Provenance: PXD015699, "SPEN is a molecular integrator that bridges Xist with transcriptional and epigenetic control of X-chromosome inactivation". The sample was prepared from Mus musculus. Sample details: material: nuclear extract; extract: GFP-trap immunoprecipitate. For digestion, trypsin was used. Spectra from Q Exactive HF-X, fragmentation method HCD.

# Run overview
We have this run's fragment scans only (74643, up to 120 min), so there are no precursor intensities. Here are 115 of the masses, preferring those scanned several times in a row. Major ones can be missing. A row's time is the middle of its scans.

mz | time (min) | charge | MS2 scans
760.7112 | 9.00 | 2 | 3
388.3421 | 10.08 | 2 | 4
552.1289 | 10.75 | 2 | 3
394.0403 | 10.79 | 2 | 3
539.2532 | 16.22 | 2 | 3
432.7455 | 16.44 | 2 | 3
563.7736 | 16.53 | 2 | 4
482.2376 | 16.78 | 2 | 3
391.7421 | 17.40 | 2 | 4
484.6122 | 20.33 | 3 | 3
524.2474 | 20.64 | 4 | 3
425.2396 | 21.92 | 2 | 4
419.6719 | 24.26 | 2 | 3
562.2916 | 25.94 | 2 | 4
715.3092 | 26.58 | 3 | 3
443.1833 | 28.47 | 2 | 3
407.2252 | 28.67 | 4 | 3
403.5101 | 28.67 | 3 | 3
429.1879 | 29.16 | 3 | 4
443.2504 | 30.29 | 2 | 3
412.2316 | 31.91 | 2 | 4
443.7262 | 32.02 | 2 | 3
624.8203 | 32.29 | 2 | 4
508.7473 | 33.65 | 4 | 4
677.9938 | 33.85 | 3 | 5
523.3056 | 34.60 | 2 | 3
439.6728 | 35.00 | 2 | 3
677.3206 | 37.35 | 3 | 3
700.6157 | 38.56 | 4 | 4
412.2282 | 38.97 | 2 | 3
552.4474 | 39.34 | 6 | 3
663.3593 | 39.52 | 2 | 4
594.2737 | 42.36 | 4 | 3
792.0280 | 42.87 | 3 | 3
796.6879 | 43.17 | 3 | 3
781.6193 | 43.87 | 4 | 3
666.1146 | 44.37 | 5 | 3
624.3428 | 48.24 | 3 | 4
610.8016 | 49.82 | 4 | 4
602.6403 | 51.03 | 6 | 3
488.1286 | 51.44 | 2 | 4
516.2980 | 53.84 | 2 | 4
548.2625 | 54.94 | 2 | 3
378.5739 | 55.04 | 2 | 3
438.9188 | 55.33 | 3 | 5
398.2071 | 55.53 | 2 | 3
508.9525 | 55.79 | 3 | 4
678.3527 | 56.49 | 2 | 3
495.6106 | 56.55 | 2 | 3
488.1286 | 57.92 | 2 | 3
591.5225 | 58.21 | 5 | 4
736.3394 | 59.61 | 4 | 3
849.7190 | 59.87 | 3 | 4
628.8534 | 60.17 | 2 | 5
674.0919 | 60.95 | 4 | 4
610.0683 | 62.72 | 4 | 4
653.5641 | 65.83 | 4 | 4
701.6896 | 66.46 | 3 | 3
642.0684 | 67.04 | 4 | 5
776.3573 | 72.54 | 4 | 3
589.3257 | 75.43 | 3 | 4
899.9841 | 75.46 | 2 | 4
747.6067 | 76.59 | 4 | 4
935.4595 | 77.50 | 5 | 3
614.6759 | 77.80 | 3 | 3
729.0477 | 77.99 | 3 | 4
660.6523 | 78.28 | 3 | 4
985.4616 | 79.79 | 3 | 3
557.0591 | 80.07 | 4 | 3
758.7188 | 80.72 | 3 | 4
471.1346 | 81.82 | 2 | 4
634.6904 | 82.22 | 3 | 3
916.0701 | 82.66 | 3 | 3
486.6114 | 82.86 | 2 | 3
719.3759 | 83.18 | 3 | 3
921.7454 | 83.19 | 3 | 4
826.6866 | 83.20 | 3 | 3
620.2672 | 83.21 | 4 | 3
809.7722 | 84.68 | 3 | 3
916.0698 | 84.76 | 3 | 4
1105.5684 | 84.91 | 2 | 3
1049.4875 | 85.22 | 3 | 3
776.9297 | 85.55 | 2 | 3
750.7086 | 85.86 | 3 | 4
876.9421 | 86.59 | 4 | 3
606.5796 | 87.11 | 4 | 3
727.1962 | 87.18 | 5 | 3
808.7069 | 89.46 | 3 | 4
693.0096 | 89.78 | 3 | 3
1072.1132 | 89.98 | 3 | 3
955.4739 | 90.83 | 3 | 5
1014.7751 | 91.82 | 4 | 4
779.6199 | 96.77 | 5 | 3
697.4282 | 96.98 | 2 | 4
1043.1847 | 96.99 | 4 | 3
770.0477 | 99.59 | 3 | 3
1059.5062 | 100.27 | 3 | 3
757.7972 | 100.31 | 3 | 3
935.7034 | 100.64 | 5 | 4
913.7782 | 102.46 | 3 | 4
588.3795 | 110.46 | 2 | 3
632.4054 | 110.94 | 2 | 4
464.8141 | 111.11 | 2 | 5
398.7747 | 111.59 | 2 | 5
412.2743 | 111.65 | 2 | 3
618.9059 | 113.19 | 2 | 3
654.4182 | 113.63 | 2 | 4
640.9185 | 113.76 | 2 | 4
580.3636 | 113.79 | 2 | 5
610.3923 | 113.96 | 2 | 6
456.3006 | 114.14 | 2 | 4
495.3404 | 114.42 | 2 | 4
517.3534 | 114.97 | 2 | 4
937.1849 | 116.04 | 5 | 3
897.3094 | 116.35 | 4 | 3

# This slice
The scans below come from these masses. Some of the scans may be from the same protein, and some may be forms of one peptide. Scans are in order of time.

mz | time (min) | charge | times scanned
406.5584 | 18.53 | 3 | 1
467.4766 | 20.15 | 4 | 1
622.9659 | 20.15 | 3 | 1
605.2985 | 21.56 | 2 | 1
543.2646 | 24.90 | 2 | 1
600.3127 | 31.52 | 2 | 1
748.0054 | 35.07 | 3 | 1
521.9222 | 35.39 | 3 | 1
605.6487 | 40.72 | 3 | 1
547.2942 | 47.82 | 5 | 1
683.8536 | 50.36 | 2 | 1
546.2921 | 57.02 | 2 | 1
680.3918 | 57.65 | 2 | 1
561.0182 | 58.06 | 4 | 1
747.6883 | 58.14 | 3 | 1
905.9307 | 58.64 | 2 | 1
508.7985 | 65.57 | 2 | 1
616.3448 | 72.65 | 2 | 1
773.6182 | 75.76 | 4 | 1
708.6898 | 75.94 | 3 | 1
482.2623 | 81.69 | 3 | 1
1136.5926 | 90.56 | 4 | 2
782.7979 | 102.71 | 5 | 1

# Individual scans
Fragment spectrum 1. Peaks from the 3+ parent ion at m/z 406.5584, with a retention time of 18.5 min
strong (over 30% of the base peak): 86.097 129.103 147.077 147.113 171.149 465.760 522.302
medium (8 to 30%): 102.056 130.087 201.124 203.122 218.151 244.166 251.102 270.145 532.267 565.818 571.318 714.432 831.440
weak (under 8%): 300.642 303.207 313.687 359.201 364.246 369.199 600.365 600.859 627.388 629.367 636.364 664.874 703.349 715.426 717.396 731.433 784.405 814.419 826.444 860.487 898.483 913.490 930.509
Top candidate: SSLVNNRTQAK
Reliability: 99%
Interpreted peaks: 147.113 (y1+ +K), 218.151 (y2+ +A), 717.396 (y6+), 359.201 (y6++), 831.440 (y7+ +N), 930.509 (y8+ +V), 465.760 (y8++), 522.302 (y9++ +L), 565.818 (y10++ +S), 129.103 (y1-H2O+), 130.087 (y1-NH3+), 201.124 (y2-NH3+), 814.419 (y7-NH3+), 913.490 (y8-NH3+), 270.145 (b3-H2O+), 147.077 (a2+), 86.097 (immonium L/I)

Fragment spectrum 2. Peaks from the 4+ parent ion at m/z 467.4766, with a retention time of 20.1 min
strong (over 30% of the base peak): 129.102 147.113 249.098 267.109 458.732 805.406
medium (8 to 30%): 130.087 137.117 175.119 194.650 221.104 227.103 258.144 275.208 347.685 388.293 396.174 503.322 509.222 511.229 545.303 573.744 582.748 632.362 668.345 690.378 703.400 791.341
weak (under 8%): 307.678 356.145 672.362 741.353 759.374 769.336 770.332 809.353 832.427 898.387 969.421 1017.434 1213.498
Top candidate: EHQEREPEEAEDIKK
Reliability: 99%
Interpreted peaks: 147.113 (y1+ +K), 275.208 (y2+ +K), 388.293 (y3+ +I), 194.650 (y3++), 503.322 (y4+ +D), 632.362 (y5+ +E), 703.400 (y6+ +A), 267.109 (b2+ +EH), 809.353 (b6+), 582.748 (b9++ +PEE), 129.102 (y1-H2O+), 130.087 (y1-NH3+), 307.678 (y5-H2O++), 249.098 (b2-H2O+), 791.341 (b6-H2O+), 396.174 (b6-H2O++), 1017.434 (b8-H2O+), 509.222 (b8-H2O++), 573.744 (b9-H2O++), 227.103 (internal-EP), 356.145 (internal-EPE)

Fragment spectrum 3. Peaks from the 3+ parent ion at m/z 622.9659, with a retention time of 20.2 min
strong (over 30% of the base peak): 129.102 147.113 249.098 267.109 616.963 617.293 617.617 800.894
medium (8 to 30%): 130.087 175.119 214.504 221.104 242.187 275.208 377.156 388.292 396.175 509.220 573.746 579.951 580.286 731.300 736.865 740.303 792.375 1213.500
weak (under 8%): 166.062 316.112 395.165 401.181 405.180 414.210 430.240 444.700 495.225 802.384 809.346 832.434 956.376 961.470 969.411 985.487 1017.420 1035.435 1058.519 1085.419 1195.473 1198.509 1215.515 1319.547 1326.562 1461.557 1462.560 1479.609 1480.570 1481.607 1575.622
Same neutral mass as scan 2, in a different charge state and at about the same time. The peaks in common include that scan's b2+, b6+, y1+, y2+ and y3+.
Top candidate: EHQEREPEEAEDIKK
Reliability: 99%
Interpreted peaks: 147.113 (y1+ +K), 275.208 (y2+ +K), 388.292 (y3+ +I), 832.434 (y7+), 736.865 (y12++), 800.894 (y13++ +Q), 579.951 (y14+++ +H), 267.109 (b2+ +EH), 395.165 (b3+ +Q), 809.346 (b6+ +ERE), 405.180 (b6++), 1479.609 (b12+), 740.303 (b12++), 129.102 (y1-H2O+), 130.087 (y1-NH3+), 792.375 (y13-NH3++), 249.098 (b2-H2O+), 377.156 (b3-H2O+), 396.175 (b6-H2O++), 444.700 (b7-H2O++), 509.220 (b8-H2O++), 573.746 (b9-H2O++), 1462.560 (b12-NH3+), 731.300 (b12-H2O++), 616.963 (p-H2O+++), 617.293 (p-NH3+++), 242.187 (internal-IK), 316.112 (internal-AED), 414.210 (internal-QER), 580.286 (y14+++ iso1)

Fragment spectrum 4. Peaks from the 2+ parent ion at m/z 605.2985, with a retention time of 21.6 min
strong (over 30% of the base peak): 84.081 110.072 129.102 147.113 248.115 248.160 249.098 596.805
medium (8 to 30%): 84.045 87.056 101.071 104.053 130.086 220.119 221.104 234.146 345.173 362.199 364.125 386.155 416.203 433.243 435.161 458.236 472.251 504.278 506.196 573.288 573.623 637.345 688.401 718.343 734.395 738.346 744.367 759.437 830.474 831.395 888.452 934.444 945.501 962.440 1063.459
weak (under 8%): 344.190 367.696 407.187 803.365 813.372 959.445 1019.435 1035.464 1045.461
Top candidate: SRLDTGNSMTK
Reliability: 99%
Interpreted peaks: 147.113 (y1+ +K), 248.160 (y2+ +T), 738.346 (y7+), 472.251 (b4+), 744.367 (b7+ +TGN), 831.395 (b8+ +S), 416.203 (b8++), 962.440 (b9+ +M), 129.102 (y1-H2O+), 130.086 (y1-NH3+), 1045.461 (b10-H2O+), 934.444 (a9+), 84.081 (immonium K-NH3), 87.056 (immonium N), 104.053 (immonium M)

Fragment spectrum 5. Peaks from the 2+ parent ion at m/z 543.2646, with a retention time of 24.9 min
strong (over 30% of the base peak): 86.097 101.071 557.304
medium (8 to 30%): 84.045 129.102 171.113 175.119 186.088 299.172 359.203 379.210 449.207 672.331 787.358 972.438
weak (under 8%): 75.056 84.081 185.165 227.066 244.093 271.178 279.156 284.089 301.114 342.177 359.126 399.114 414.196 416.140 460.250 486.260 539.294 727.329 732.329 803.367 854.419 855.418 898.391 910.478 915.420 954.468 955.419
Top candidate: LGQDDPTPSR
Reliability: 99%
Interpreted peaks: 175.119 (y1+ +R), 359.203 (y3+ +PS), 460.250 (y4+ +T), 557.304 (y5+ +P), 279.156 (y5++), 672.331 (y6+ +D), 787.358 (y7+ +D), 915.420 (y8+ +Q), 972.438 (y9+ +G), 171.113 (b2+ +LG), 299.172 (b3+ +Q), 414.196 (b4+ +D), 727.329 (b7+ +DPT), 342.177 (y3-NH3+), 539.294 (y5-H2O+), 898.391 (y8-NH3+), 449.207 (y8-H2O++), 955.419 (y9-NH3+), 271.178 (a3+), 186.088 (internal-GQ), 244.093 (internal-QD), 301.114 (internal-GQD), 416.140 (internal-GQDD), 84.045 (immonium Q-NH3), 86.097 (immonium L/I), 101.071 (immonium Q)

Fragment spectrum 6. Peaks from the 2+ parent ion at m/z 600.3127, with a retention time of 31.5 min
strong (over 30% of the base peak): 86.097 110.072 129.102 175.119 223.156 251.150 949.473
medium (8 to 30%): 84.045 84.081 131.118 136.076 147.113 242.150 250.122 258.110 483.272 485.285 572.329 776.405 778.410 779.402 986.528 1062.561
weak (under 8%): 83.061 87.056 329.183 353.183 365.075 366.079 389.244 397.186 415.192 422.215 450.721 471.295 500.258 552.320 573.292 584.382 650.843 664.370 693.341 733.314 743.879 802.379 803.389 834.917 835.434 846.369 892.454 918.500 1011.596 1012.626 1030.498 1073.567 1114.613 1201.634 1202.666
Top candidate: HIGNPEYLTR
Reliability: 99%
Interpreted peaks: 175.119 (y1+ +R), 552.320 (y4+ +YLT), 778.410 (y6+ +PE), 892.454 (y7+ +N), 949.473 (y8+ +G), 1062.561 (y9+ +I), 251.150 (b2+ +HI), 422.215 (b4+ +GN), 397.186 (b7-H2O++), 223.156 (a2+), 84.045 (immonium E-H2O), 86.097 (immonium L/I), 87.056 (immonium N), 110.072 (immonium H), 136.076 (immonium Y)

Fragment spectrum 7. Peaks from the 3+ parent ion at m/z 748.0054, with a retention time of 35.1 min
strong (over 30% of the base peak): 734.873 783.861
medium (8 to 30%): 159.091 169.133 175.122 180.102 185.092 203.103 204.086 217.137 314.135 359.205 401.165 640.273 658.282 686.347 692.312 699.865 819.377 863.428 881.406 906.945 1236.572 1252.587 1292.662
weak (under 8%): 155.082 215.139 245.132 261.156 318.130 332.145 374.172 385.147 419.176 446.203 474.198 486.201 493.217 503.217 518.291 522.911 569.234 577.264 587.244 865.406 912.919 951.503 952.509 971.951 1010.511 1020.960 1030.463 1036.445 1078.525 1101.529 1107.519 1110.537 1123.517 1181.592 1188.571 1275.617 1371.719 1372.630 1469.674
Top candidate: none found

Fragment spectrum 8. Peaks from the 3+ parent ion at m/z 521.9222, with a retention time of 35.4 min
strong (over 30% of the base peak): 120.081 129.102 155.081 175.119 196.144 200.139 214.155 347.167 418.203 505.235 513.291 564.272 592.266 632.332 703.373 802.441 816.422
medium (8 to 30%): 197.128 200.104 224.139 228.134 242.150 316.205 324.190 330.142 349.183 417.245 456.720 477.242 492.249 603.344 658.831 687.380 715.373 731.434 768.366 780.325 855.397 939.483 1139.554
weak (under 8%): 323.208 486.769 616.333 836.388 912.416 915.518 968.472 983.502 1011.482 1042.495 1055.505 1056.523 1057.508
Top candidate: NGLSHSLSGFSQSSR
Reliability: 98%
Interpreted peaks: 175.119 (y1+ +R), 349.183 (y3+ +SS), 477.242 (y4+ +Q), 564.272 (y5+ +S), 768.366 (y7+ +GF), 855.397 (y8+ +S), 968.472 (y9+ +L), 1055.505 (y10+ +S), 347.167 (y6-H2O++), 836.388 (b9-NH3+), 418.203 (b9-H2O++), 120.081 (immonium F)
Probable co-eluting peptide: QIVASQLER (2+), giving 242.150 (b2+), 417.245 (y3+), 632.332 (y5+), 703.373 (y6+), 802.441 (y7+)

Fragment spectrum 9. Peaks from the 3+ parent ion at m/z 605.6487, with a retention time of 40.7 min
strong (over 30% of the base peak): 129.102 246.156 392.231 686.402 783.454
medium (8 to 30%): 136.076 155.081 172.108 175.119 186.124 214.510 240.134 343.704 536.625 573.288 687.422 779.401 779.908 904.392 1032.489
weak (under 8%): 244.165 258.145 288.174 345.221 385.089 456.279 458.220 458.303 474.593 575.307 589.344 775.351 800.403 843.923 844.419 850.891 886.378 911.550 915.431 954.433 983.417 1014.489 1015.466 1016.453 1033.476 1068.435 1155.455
Top candidate: KEISDDSEKPPMILGR
Reliability: 99%
Interpreted peaks: 175.119 (y1+ +R), 345.221 (y3+ +LG), 589.344 (y5+ +MI), 686.402 (y6+ +P), 343.704 (y6++), 783.454 (y7+ +P), 392.231 (y7++), 911.550 (y8+ +K), 456.279 (y8++), 779.401 (y14++), 843.923 (y15++ +E), 258.145 (b2+ +KE), 573.288 (b5+ +ISD), 775.351 (b7+ +DS), 904.392 (b8+ +E), 1032.489 (b9+ +K), 240.134 (b2-H2O+), 886.378 (b8-H2O+), 1015.466 (b9-NH3+), 779.908 (y14++ iso1), 844.419 (y15++ iso1)

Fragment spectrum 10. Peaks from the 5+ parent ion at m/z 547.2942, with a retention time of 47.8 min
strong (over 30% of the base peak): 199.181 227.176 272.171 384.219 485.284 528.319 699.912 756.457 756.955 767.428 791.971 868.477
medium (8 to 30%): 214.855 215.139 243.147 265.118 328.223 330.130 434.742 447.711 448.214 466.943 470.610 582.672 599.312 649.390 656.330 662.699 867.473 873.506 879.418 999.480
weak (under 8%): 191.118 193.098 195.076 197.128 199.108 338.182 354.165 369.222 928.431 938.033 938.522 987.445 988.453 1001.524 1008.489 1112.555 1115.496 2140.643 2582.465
Top candidate: VAEELGMQEYAITNDKTKRPVALR
Reliability: 90%
Interpreted peaks: 649.390 (y11++), 699.912 (y12++ +T), 466.943 (y12+++), 756.457 (y13++ +I), 791.971 (y14++ +A), 528.319 (y14+++), 873.506 (y15++ +Y), 582.672 (y15+++), 938.033 (y16++ +E), 599.312 (b6+), 987.445 (b9+ +MQE), 330.130 (internal-AEE), 756.955 (y13++ iso1), 988.453 (b9+ iso1)

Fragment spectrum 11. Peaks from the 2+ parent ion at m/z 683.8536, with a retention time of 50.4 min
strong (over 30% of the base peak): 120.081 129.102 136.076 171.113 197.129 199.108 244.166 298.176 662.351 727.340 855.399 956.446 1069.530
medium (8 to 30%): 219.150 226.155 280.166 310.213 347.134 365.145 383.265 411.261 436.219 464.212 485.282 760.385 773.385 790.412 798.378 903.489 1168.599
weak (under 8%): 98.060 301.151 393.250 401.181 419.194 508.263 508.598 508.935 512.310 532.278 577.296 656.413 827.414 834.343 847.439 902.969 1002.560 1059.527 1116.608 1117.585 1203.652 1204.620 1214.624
Top candidate: YSNVIQPSSFPK
Reliability: 99%
Interpreted peaks: 244.166 (y2+ +PK), 662.351 (y6+), 790.412 (y7+ +Q), 903.489 (y8+ +I), 1002.560 (y9+ +V), 1116.608 (y10+ +N), 1203.652 (y11+ +S), 365.145 (b3+ +YSN), 464.212 (b4+ +V), 577.296 (b5+ +I), 129.102 (y1-H2O+), 226.155 (y2-H2O+), 773.385 (y7-NH3+), 347.134 (b3-H2O+), 436.219 (a4+), 301.151 (internal-SNV), 419.194 (internal-PSSF), 120.081 (immonium F), 136.076 (immonium Y)

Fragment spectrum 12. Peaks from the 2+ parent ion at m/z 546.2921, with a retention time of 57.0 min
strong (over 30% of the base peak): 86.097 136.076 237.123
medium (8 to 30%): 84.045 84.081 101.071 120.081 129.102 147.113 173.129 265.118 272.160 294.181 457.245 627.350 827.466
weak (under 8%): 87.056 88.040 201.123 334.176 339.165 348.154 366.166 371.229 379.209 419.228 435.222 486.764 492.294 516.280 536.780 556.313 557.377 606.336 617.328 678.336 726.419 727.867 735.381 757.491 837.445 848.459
Top candidate: TYTVAVYFK
Reliability: 99%
Interpreted peaks: 147.113 (y1+ +K), 294.181 (y2+ +F), 457.245 (y3+ +Y), 556.313 (y4+ +V), 627.350 (y5+ +A), 726.419 (y6+ +V), 827.466 (y7+ +T), 265.118 (b2+ +TY), 366.166 (b3+ +T), 129.102 (y1-H2O+), 486.764 (y8-H2O++), 348.154 (b3-H2O+), 617.328 (b6-H2O+), 237.123 (a2+), 173.129 (internal-TV-CO), 201.123 (internal-TV), 272.160 (internal-TVA), 334.176 (internal-AVY), 371.229 (internal-TVAV), 435.222 (internal-YTVA), 84.081 (immonium K-NH3), 120.081 (immonium F), 136.076 (immonium Y)

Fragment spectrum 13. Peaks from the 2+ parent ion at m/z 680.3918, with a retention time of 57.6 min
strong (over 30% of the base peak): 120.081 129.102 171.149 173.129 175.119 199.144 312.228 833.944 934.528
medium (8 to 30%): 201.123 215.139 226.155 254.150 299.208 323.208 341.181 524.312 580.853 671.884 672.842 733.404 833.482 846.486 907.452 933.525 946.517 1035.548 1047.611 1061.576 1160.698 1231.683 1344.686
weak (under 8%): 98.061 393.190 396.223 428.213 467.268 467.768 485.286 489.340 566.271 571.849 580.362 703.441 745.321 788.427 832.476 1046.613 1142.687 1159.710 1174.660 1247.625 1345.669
Top candidate: KGINTLINIMSR
Reliability: 90%
Interpreted peaks: 175.119 (y1+ +R), 393.190 (y3+ +MS), 733.404 (y6+ +INI), 846.486 (y7+ +L), 1061.576 (y9+ +NT), 1174.660 (y10+ +I), 1231.683 (y11+ +G), 299.208 (b3+ +KGI), 396.223 (b4-NH3+), 671.884 (p-NH3++)
Probable co-eluting peptide: VTASSGITIPKPPKPPDKPLMPYMR (4+), giving 201.123 (b2+), 907.452 (y7+), 1035.548 (y8+), 1247.625 (y10+), 1344.686 (y11+)

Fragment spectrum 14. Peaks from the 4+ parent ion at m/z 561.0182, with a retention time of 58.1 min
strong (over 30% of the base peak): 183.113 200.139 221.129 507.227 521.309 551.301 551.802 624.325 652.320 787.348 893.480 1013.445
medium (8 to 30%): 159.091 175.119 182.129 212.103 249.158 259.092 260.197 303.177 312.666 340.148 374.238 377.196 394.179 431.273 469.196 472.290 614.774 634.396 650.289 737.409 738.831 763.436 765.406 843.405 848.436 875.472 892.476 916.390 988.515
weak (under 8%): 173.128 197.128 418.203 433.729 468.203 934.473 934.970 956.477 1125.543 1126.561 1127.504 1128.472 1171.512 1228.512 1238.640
Top candidate: SRGFGFITFTNPEHASDAMR
Reliability: 99%
Interpreted peaks: 175.119 (y1+ +R), 377.196 (y3+ +AM), 650.289 (y6+ +ASD), 787.348 (y7+ +H), 394.179 (y7++), 916.390 (y8+ +E), 1013.445 (y9+ +P), 507.227 (y9++), 1127.504 (y10+ +N), 614.774 (y11++ +T), 738.831 (y13++ +TF), 652.320 (b6+), 765.406 (b7+ +I), 433.729 (b8++ +T), 848.436 (b8-H2O+), 624.325 (a6+), 737.409 (a7+)
Probable co-eluting peptide: QVEEIFNLK (2+), giving 260.197 (y2+), 374.238 (y3+), 521.309 (y4+), 634.396 (y5+), 763.436 (y6+), 892.476 (y7+)

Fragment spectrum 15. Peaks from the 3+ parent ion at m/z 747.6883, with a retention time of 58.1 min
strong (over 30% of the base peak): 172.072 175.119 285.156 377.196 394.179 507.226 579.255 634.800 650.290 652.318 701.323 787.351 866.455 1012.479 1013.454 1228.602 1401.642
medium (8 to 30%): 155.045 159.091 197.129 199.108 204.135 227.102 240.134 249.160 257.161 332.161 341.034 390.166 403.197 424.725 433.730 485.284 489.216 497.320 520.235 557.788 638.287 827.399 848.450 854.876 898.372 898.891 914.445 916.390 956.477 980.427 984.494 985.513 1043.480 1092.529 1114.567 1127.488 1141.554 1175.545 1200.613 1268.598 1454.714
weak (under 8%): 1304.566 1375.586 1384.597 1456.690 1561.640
Same neutral mass as scan 14, at another charge and at about the same time. The peaks in common include that scan's y3+, y6+, y7+, y7++, y8+, y9+, y9++ and y10+.
Top candidate: SRGFGFITFTNPEHASDAMR
Reliability: 99%
Interpreted peaks: 175.119 (y1+ +R), 377.196 (y3+ +AM), 579.255 (y5+ +SD), 650.290 (y6+ +A), 787.351 (y7+ +H), 394.179 (y7++), 916.390 (y8+ +E), 1013.454 (y9+ +P), 507.226 (y9++), 1127.488 (y10+ +N), 652.318 (b6+), 866.455 (b8+ +IT), 433.730 (b8++), 1114.567 (b10+ +FT), 557.788 (b10++), 1228.602 (b11+ +N), 1454.714 (b13+ +PE), 898.372 (y8-H2O+), 848.450 (b8-H2O+), 424.725 (b8-H2O++), 1200.613 (a11+), 199.108 (internal-PE-CO), 227.102 (internal-PE)
Probable co-eluting peptide: GNLYSFGCPEYGQLGHNSDGK (3+), giving 172.072 (b2+), 204.135 (y2+), 285.156 (b3+), 520.235 (y5+), 827.399 (y8+), 1012.479 (y10+), 1175.545 (y11+), 1401.642 (y13+)

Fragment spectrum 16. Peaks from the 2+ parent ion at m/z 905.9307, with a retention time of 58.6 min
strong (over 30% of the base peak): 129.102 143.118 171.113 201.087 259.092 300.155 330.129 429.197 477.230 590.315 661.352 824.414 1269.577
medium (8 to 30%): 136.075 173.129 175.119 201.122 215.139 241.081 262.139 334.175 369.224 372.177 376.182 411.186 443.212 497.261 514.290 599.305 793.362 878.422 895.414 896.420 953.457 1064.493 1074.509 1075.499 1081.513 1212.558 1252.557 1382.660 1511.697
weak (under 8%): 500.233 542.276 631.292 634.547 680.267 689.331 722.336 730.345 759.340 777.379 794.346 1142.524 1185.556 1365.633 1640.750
Top candidate: VAEELGMQEYAITNDK
Reliability: 99%
Interpreted peaks: 262.139 (y2+ +DK), 376.182 (y3+ +N), 477.230 (y4+ +T), 590.315 (y5+ +I), 661.352 (y6+ +A), 824.414 (y7+ +Y), 953.457 (y8+ +E), 1081.513 (y9+ +Q), 1212.558 (y10+ +M), 1269.577 (y11+ +G), 1382.660 (y12+ +L), 1511.697 (y13+ +E), 1640.750 (y14+ +E), 171.113 (b2+ +VA), 300.155 (b3+ +E), 429.197 (b4+ +E), 542.276 (b5+ +L), 599.305 (b6+ +G), 730.345 (b7+ +M), 129.102 (y1-H2O+), 1064.493 (y9-NH3+), 1252.557 (y11-NH3+), 1365.633 (y12-NH3+), 411.186 (b4-H2O+), 143.118 (a2+), 514.290 (a5+), 201.087 (internal-AE), 215.139 (internal-IT), 241.081 (internal-EE-H2O), 259.092 (internal-EE), 330.129 (internal-AEE), 372.177 (internal-EEL), 443.212 (internal-AEEL), 136.075 (immonium Y)

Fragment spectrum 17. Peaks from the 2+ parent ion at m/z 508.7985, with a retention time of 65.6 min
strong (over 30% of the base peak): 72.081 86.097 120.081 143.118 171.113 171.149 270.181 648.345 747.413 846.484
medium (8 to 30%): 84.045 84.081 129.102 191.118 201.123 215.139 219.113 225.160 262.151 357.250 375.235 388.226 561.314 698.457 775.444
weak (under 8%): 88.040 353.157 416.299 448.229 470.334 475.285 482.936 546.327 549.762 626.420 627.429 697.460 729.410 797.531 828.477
Top candidate: GIVVSWLSR
Reliability: 99%
Interpreted peaks: 262.151 (y2+ +SR), 375.235 (y3+ +L), 561.314 (y4+ +W), 648.345 (y5+ +S), 747.413 (y6+ +V), 846.484 (y7+ +V), 171.113 (b2+ +GI), 270.181 (b3+ +V), 729.410 (y6-H2O+), 828.477 (y7-H2O+), 143.118 (a2+), 201.123 (internal-LS), 72.081 (immonium V), 86.097 (immonium L/I)
Probable co-eluting peptide: AFVAGVLPLK (2+), giving 219.113 (b2+), 357.250 (y3+), 470.334 (y4+), 626.420 (y6+), 697.460 (y7+)

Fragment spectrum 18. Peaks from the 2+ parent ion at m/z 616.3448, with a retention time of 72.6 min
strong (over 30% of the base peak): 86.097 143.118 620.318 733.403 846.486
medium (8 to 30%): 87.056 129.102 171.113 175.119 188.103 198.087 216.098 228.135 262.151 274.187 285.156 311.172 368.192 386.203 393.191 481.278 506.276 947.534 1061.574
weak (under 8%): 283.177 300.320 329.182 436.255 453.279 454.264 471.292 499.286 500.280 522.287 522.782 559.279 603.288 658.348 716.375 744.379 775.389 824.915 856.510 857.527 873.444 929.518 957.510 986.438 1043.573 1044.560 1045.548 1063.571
Against scan 13, the neutral mass is about 128.09 Da lighter. The peaks in common include that scan's y1+, y3+, y6+, y7+ and y9+. Moved by the same mass: that scan's b3+ to 171.113 (b2+ here).
Top candidate: GINTLINIMSR
Reliability: 99%
Interpreted peaks: 175.119 (y1+ +R), 262.151 (y2+ +S), 393.191 (y3+ +M), 506.276 (y4+ +I), 620.318 (y5+ +N), 733.403 (y6+ +I), 846.486 (y7+ +L), 947.534 (y8+ +T), 1061.574 (y9+ +N), 171.113 (b2+ +GI), 285.156 (b3+ +N), 386.203 (b4+ +T), 499.286 (b5+ +L), 603.288 (y5-NH3+), 716.375 (y6-NH3+), 929.518 (y8-H2O+), 1043.573 (y9-H2O+), 1044.560 (y9-NH3+), 522.287 (y9-H2O++), 522.782 (y9-NH3++), 368.192 (b4-H2O+), 481.278 (b5-H2O+), 143.118 (a2+), 471.292 (a5+), 188.103 (internal-NT-CO), 198.087 (internal-NT-H2O), 216.098 (internal-NT), 228.135 (internal-IN), 311.172 (internal-INT-H2O), 329.182 (internal-INT), 86.097 (immonium L/I), 87.056 (immonium N)

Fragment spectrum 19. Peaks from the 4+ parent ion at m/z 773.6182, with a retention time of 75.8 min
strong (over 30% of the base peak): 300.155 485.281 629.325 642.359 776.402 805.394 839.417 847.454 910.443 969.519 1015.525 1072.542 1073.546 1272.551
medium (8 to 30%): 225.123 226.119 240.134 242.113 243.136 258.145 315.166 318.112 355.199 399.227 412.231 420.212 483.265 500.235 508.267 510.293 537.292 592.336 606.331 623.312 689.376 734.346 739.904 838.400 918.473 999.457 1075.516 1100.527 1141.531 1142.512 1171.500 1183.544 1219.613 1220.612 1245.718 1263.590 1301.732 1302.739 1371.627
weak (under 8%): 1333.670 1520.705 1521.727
Top candidate: GPSIQQAEMGAAMDALEKYNFPQMAHQK
Reliability: 90%
Interpreted peaks: 412.231 (y3+ +HQK), 839.417 (y7+), 420.212 (y7++), 1100.527 (y9+ +NF), 1263.590 (y10+ +Y), 1520.705 (y12+ +EK), 910.443 (y15++ +DAL), 1075.516 (y19++), 242.113 (b3+ +GPS), 355.199 (b4+ +I), 483.265 (b5+ +Q), 999.457 (b10+), 1141.531 (b12+ +AA), 1272.551 (b13+ +M), 258.145 (y2-NH3+), 300.155 (internal-DAL), 318.112 (internal-EMG)
Probable co-eluting peptide: EAGFKRPVVLFGPIADIAMER (3+), giving 689.376 (b6+), 734.346 (y6+), 918.473 (y8+), 1015.525 (y9+), 1072.542 (y10+), 1219.613 (y11+), 1301.732 (b12+)

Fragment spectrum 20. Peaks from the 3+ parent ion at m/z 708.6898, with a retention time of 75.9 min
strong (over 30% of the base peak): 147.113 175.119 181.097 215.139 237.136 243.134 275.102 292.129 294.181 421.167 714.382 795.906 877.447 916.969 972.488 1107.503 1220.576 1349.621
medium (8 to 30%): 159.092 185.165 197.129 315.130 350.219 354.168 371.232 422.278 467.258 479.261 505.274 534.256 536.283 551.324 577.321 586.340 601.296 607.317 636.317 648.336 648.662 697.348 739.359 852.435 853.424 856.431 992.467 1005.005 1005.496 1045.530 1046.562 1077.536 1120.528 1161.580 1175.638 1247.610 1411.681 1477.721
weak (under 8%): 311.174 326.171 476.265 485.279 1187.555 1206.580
Top candidate: YQEILKELDDYYEKFK
Reliability: 99%
Interpreted peaks: 147.113 (y1+ +K), 294.181 (y2+ +F), 422.278 (y3+ +K), 551.324 (y4+ +E), 714.382 (y5+ +Y), 877.447 (y6+ +Y), 992.467 (y7+ +D), 1107.503 (y8+ +D), 1220.576 (y9+ +L), 1349.621 (y10+ +E), 1477.721 (y11+ +K), 739.359 (y11++), 795.906 (y12++ +L), 852.435 (y13++ +I), 916.969 (y14++ +E), 292.129 (b2+ +YQ), 421.167 (b3+ +E), 534.256 (b4+ +I), 1247.610 (b10+), 697.348 (y5-NH3+), 972.488 (y15-NH3++), 275.102 (b2-NH3+), 215.139 (internal-EI-CO), 243.134 (internal-EI), 371.232 (internal-LKE)

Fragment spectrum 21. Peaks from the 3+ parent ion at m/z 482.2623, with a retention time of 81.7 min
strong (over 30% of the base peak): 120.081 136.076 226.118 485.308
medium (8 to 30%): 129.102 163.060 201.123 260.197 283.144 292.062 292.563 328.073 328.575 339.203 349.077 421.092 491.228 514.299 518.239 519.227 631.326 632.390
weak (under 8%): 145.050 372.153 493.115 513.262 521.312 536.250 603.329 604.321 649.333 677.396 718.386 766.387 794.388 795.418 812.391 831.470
Top candidate: no confident match

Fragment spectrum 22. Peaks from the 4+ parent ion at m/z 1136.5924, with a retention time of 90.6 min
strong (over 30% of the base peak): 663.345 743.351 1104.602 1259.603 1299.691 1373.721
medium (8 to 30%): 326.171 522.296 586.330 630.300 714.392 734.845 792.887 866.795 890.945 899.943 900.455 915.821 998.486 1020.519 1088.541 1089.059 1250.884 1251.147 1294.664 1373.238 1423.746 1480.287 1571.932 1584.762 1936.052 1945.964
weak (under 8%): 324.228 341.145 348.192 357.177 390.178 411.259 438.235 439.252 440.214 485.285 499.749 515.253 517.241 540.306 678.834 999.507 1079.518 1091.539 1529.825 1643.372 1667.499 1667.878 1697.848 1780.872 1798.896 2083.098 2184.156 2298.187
Top candidate: IDQLDREQFNPEVITFPIIVHFGIRPAQLSYAGDPQYQK
Reliability: 90%
Interpreted peaks: 438.235 (y3+ +YQK), 663.345 (y5+ +PQ), 734.845 (y13++), 1088.541 (y19++), 1299.691 (y23++), 866.795 (y23+++), 1373.238 (y24++ +F), 915.821 (y24+++), 1423.746 (y25++ +T), 1480.287 (y26++ +I), 1529.825 (y27++ +V), 357.177 (b3+ +IDQ), 998.486 (b8+), 499.749 (b8++), 1259.603 (b10+ +FN), 630.300 (b10++), 678.834 (b11++ +P), 743.351 (b12++ +E), 1584.762 (b13+ +V), 792.887 (b13++), 1697.848 (b14+ +I), 1798.896 (b15+ +T), 899.943 (b15++), 1945.964 (b16+ +F), 1780.872 (b15-H2O+), 890.945 (b15-H2O++), 324.228 (internal-PII), 326.171 (internal-PEV), 341.145 (internal-NPE), 390.178 (internal-QFN), 439.252 (internal-PEVI), 440.214 (internal-NPEV), 517.241 (internal-PQYQ), 540.306 (internal-PEVIT)

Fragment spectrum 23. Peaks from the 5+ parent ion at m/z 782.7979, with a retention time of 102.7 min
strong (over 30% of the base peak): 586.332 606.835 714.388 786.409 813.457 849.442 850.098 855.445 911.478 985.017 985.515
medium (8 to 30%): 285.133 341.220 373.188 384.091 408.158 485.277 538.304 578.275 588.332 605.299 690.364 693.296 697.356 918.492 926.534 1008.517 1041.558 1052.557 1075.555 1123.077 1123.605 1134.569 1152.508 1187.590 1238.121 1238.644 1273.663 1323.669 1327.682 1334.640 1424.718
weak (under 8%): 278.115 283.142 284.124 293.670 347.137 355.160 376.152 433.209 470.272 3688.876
Top candidate: MEFLGDSIMQLVATEYLFIHFPDHHEGHLTLLR
Reliability: 99%
Interpreted peaks: 538.304 (y9++), 606.835 (y10++ +H), 1327.682 (y11+ +D), 1424.718 (y12+ +P), 786.409 (y13++ +F), 911.478 (y15++ +IH), 985.017 (y16++ +F), 1041.558 (y17++ +L), 1123.077 (y18++ +Y), 1187.590 (y19++ +E), 1238.121 (y20++ +T), 1273.663 (y21++ +A), 849.442 (y21+++), 408.158 (b3+ +MEF), 578.275 (b5+ +LG), 693.296 (b6+ +D), 1152.508 (b10+), 341.220 (internal-QLV), 373.188 (internal-IMQ), 433.209 (internal-FLGD), 985.515 (y16++ iso1)

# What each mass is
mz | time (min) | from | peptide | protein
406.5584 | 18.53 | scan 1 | SSLVNNRTQAK | Drosha
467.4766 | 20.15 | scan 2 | EHQEREPEEAEDIKK | Drosha
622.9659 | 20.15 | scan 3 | EHQEREPEEAEDIKK | Drosha
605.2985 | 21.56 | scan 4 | SRLDTGNSMTK | Cep41
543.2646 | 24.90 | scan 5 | LGQDDPTPSR | Drosha
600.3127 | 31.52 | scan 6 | HIGNPEYLTR | Cep41
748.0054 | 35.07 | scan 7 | no label | -
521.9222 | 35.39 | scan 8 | NGLSHSLSGFSQSSR | Nkap
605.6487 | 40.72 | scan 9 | KEISDDSEKPPMILGR | Zfp105
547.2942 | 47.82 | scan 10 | VAEELGMQEYAITNDKTKRPVALR | Drosha
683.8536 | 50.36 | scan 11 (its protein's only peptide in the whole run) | YSNVIQPSSFPK | Nup42 (rests on one peptide)
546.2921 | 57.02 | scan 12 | TYTVAVYFK | Drosha
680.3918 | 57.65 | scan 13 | KGINTLINIMSR | Drosha
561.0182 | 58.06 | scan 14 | SRGFGFITFTNPEHASDAMR | Rbm3
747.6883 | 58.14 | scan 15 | SRGFGFITFTNPEHASDAMR | Rbm3
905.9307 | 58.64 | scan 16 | VAEELGMQEYAITNDK | Drosha
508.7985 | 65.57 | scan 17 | GIVVSWLSR | Las1l
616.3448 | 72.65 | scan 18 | GINTLINIMSR | Drosha
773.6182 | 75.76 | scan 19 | GPSIQQAEMGAAMDALEKYNFPQMAHQK | Drosha
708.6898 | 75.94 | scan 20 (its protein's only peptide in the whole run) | YQEILKELDDYYEKFK | Ing1 (rests on one peptide)
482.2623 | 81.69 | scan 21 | no label | -
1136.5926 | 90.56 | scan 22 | IDQLDREQFNPEVITFPIIVHFGIRPAQLSYAGDPQYQK | Drosha
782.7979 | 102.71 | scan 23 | MEFLGDSIMQLVATEYLFIHFPDHHEGHLTLLR | Drosha

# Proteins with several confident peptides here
- Scans 1, 2, 3, 5, 10, 12, 13, 16, 18, 19, 22 and 23: 11 peptides of Ribonuclease 3 (Drosha, Q5HZJ0). These scans cover residues 753-791, 939-960, 1145-1212, 1296-1304, 1313-1340 and 1359-1373 of its 1373 residues.
- Scans 4 and 6: 2 peptides of Centrosomal protein of 41 kDa (Cep41, Q99NF3). These scans cover residues 6-15 and 28-38 of its 373 residues.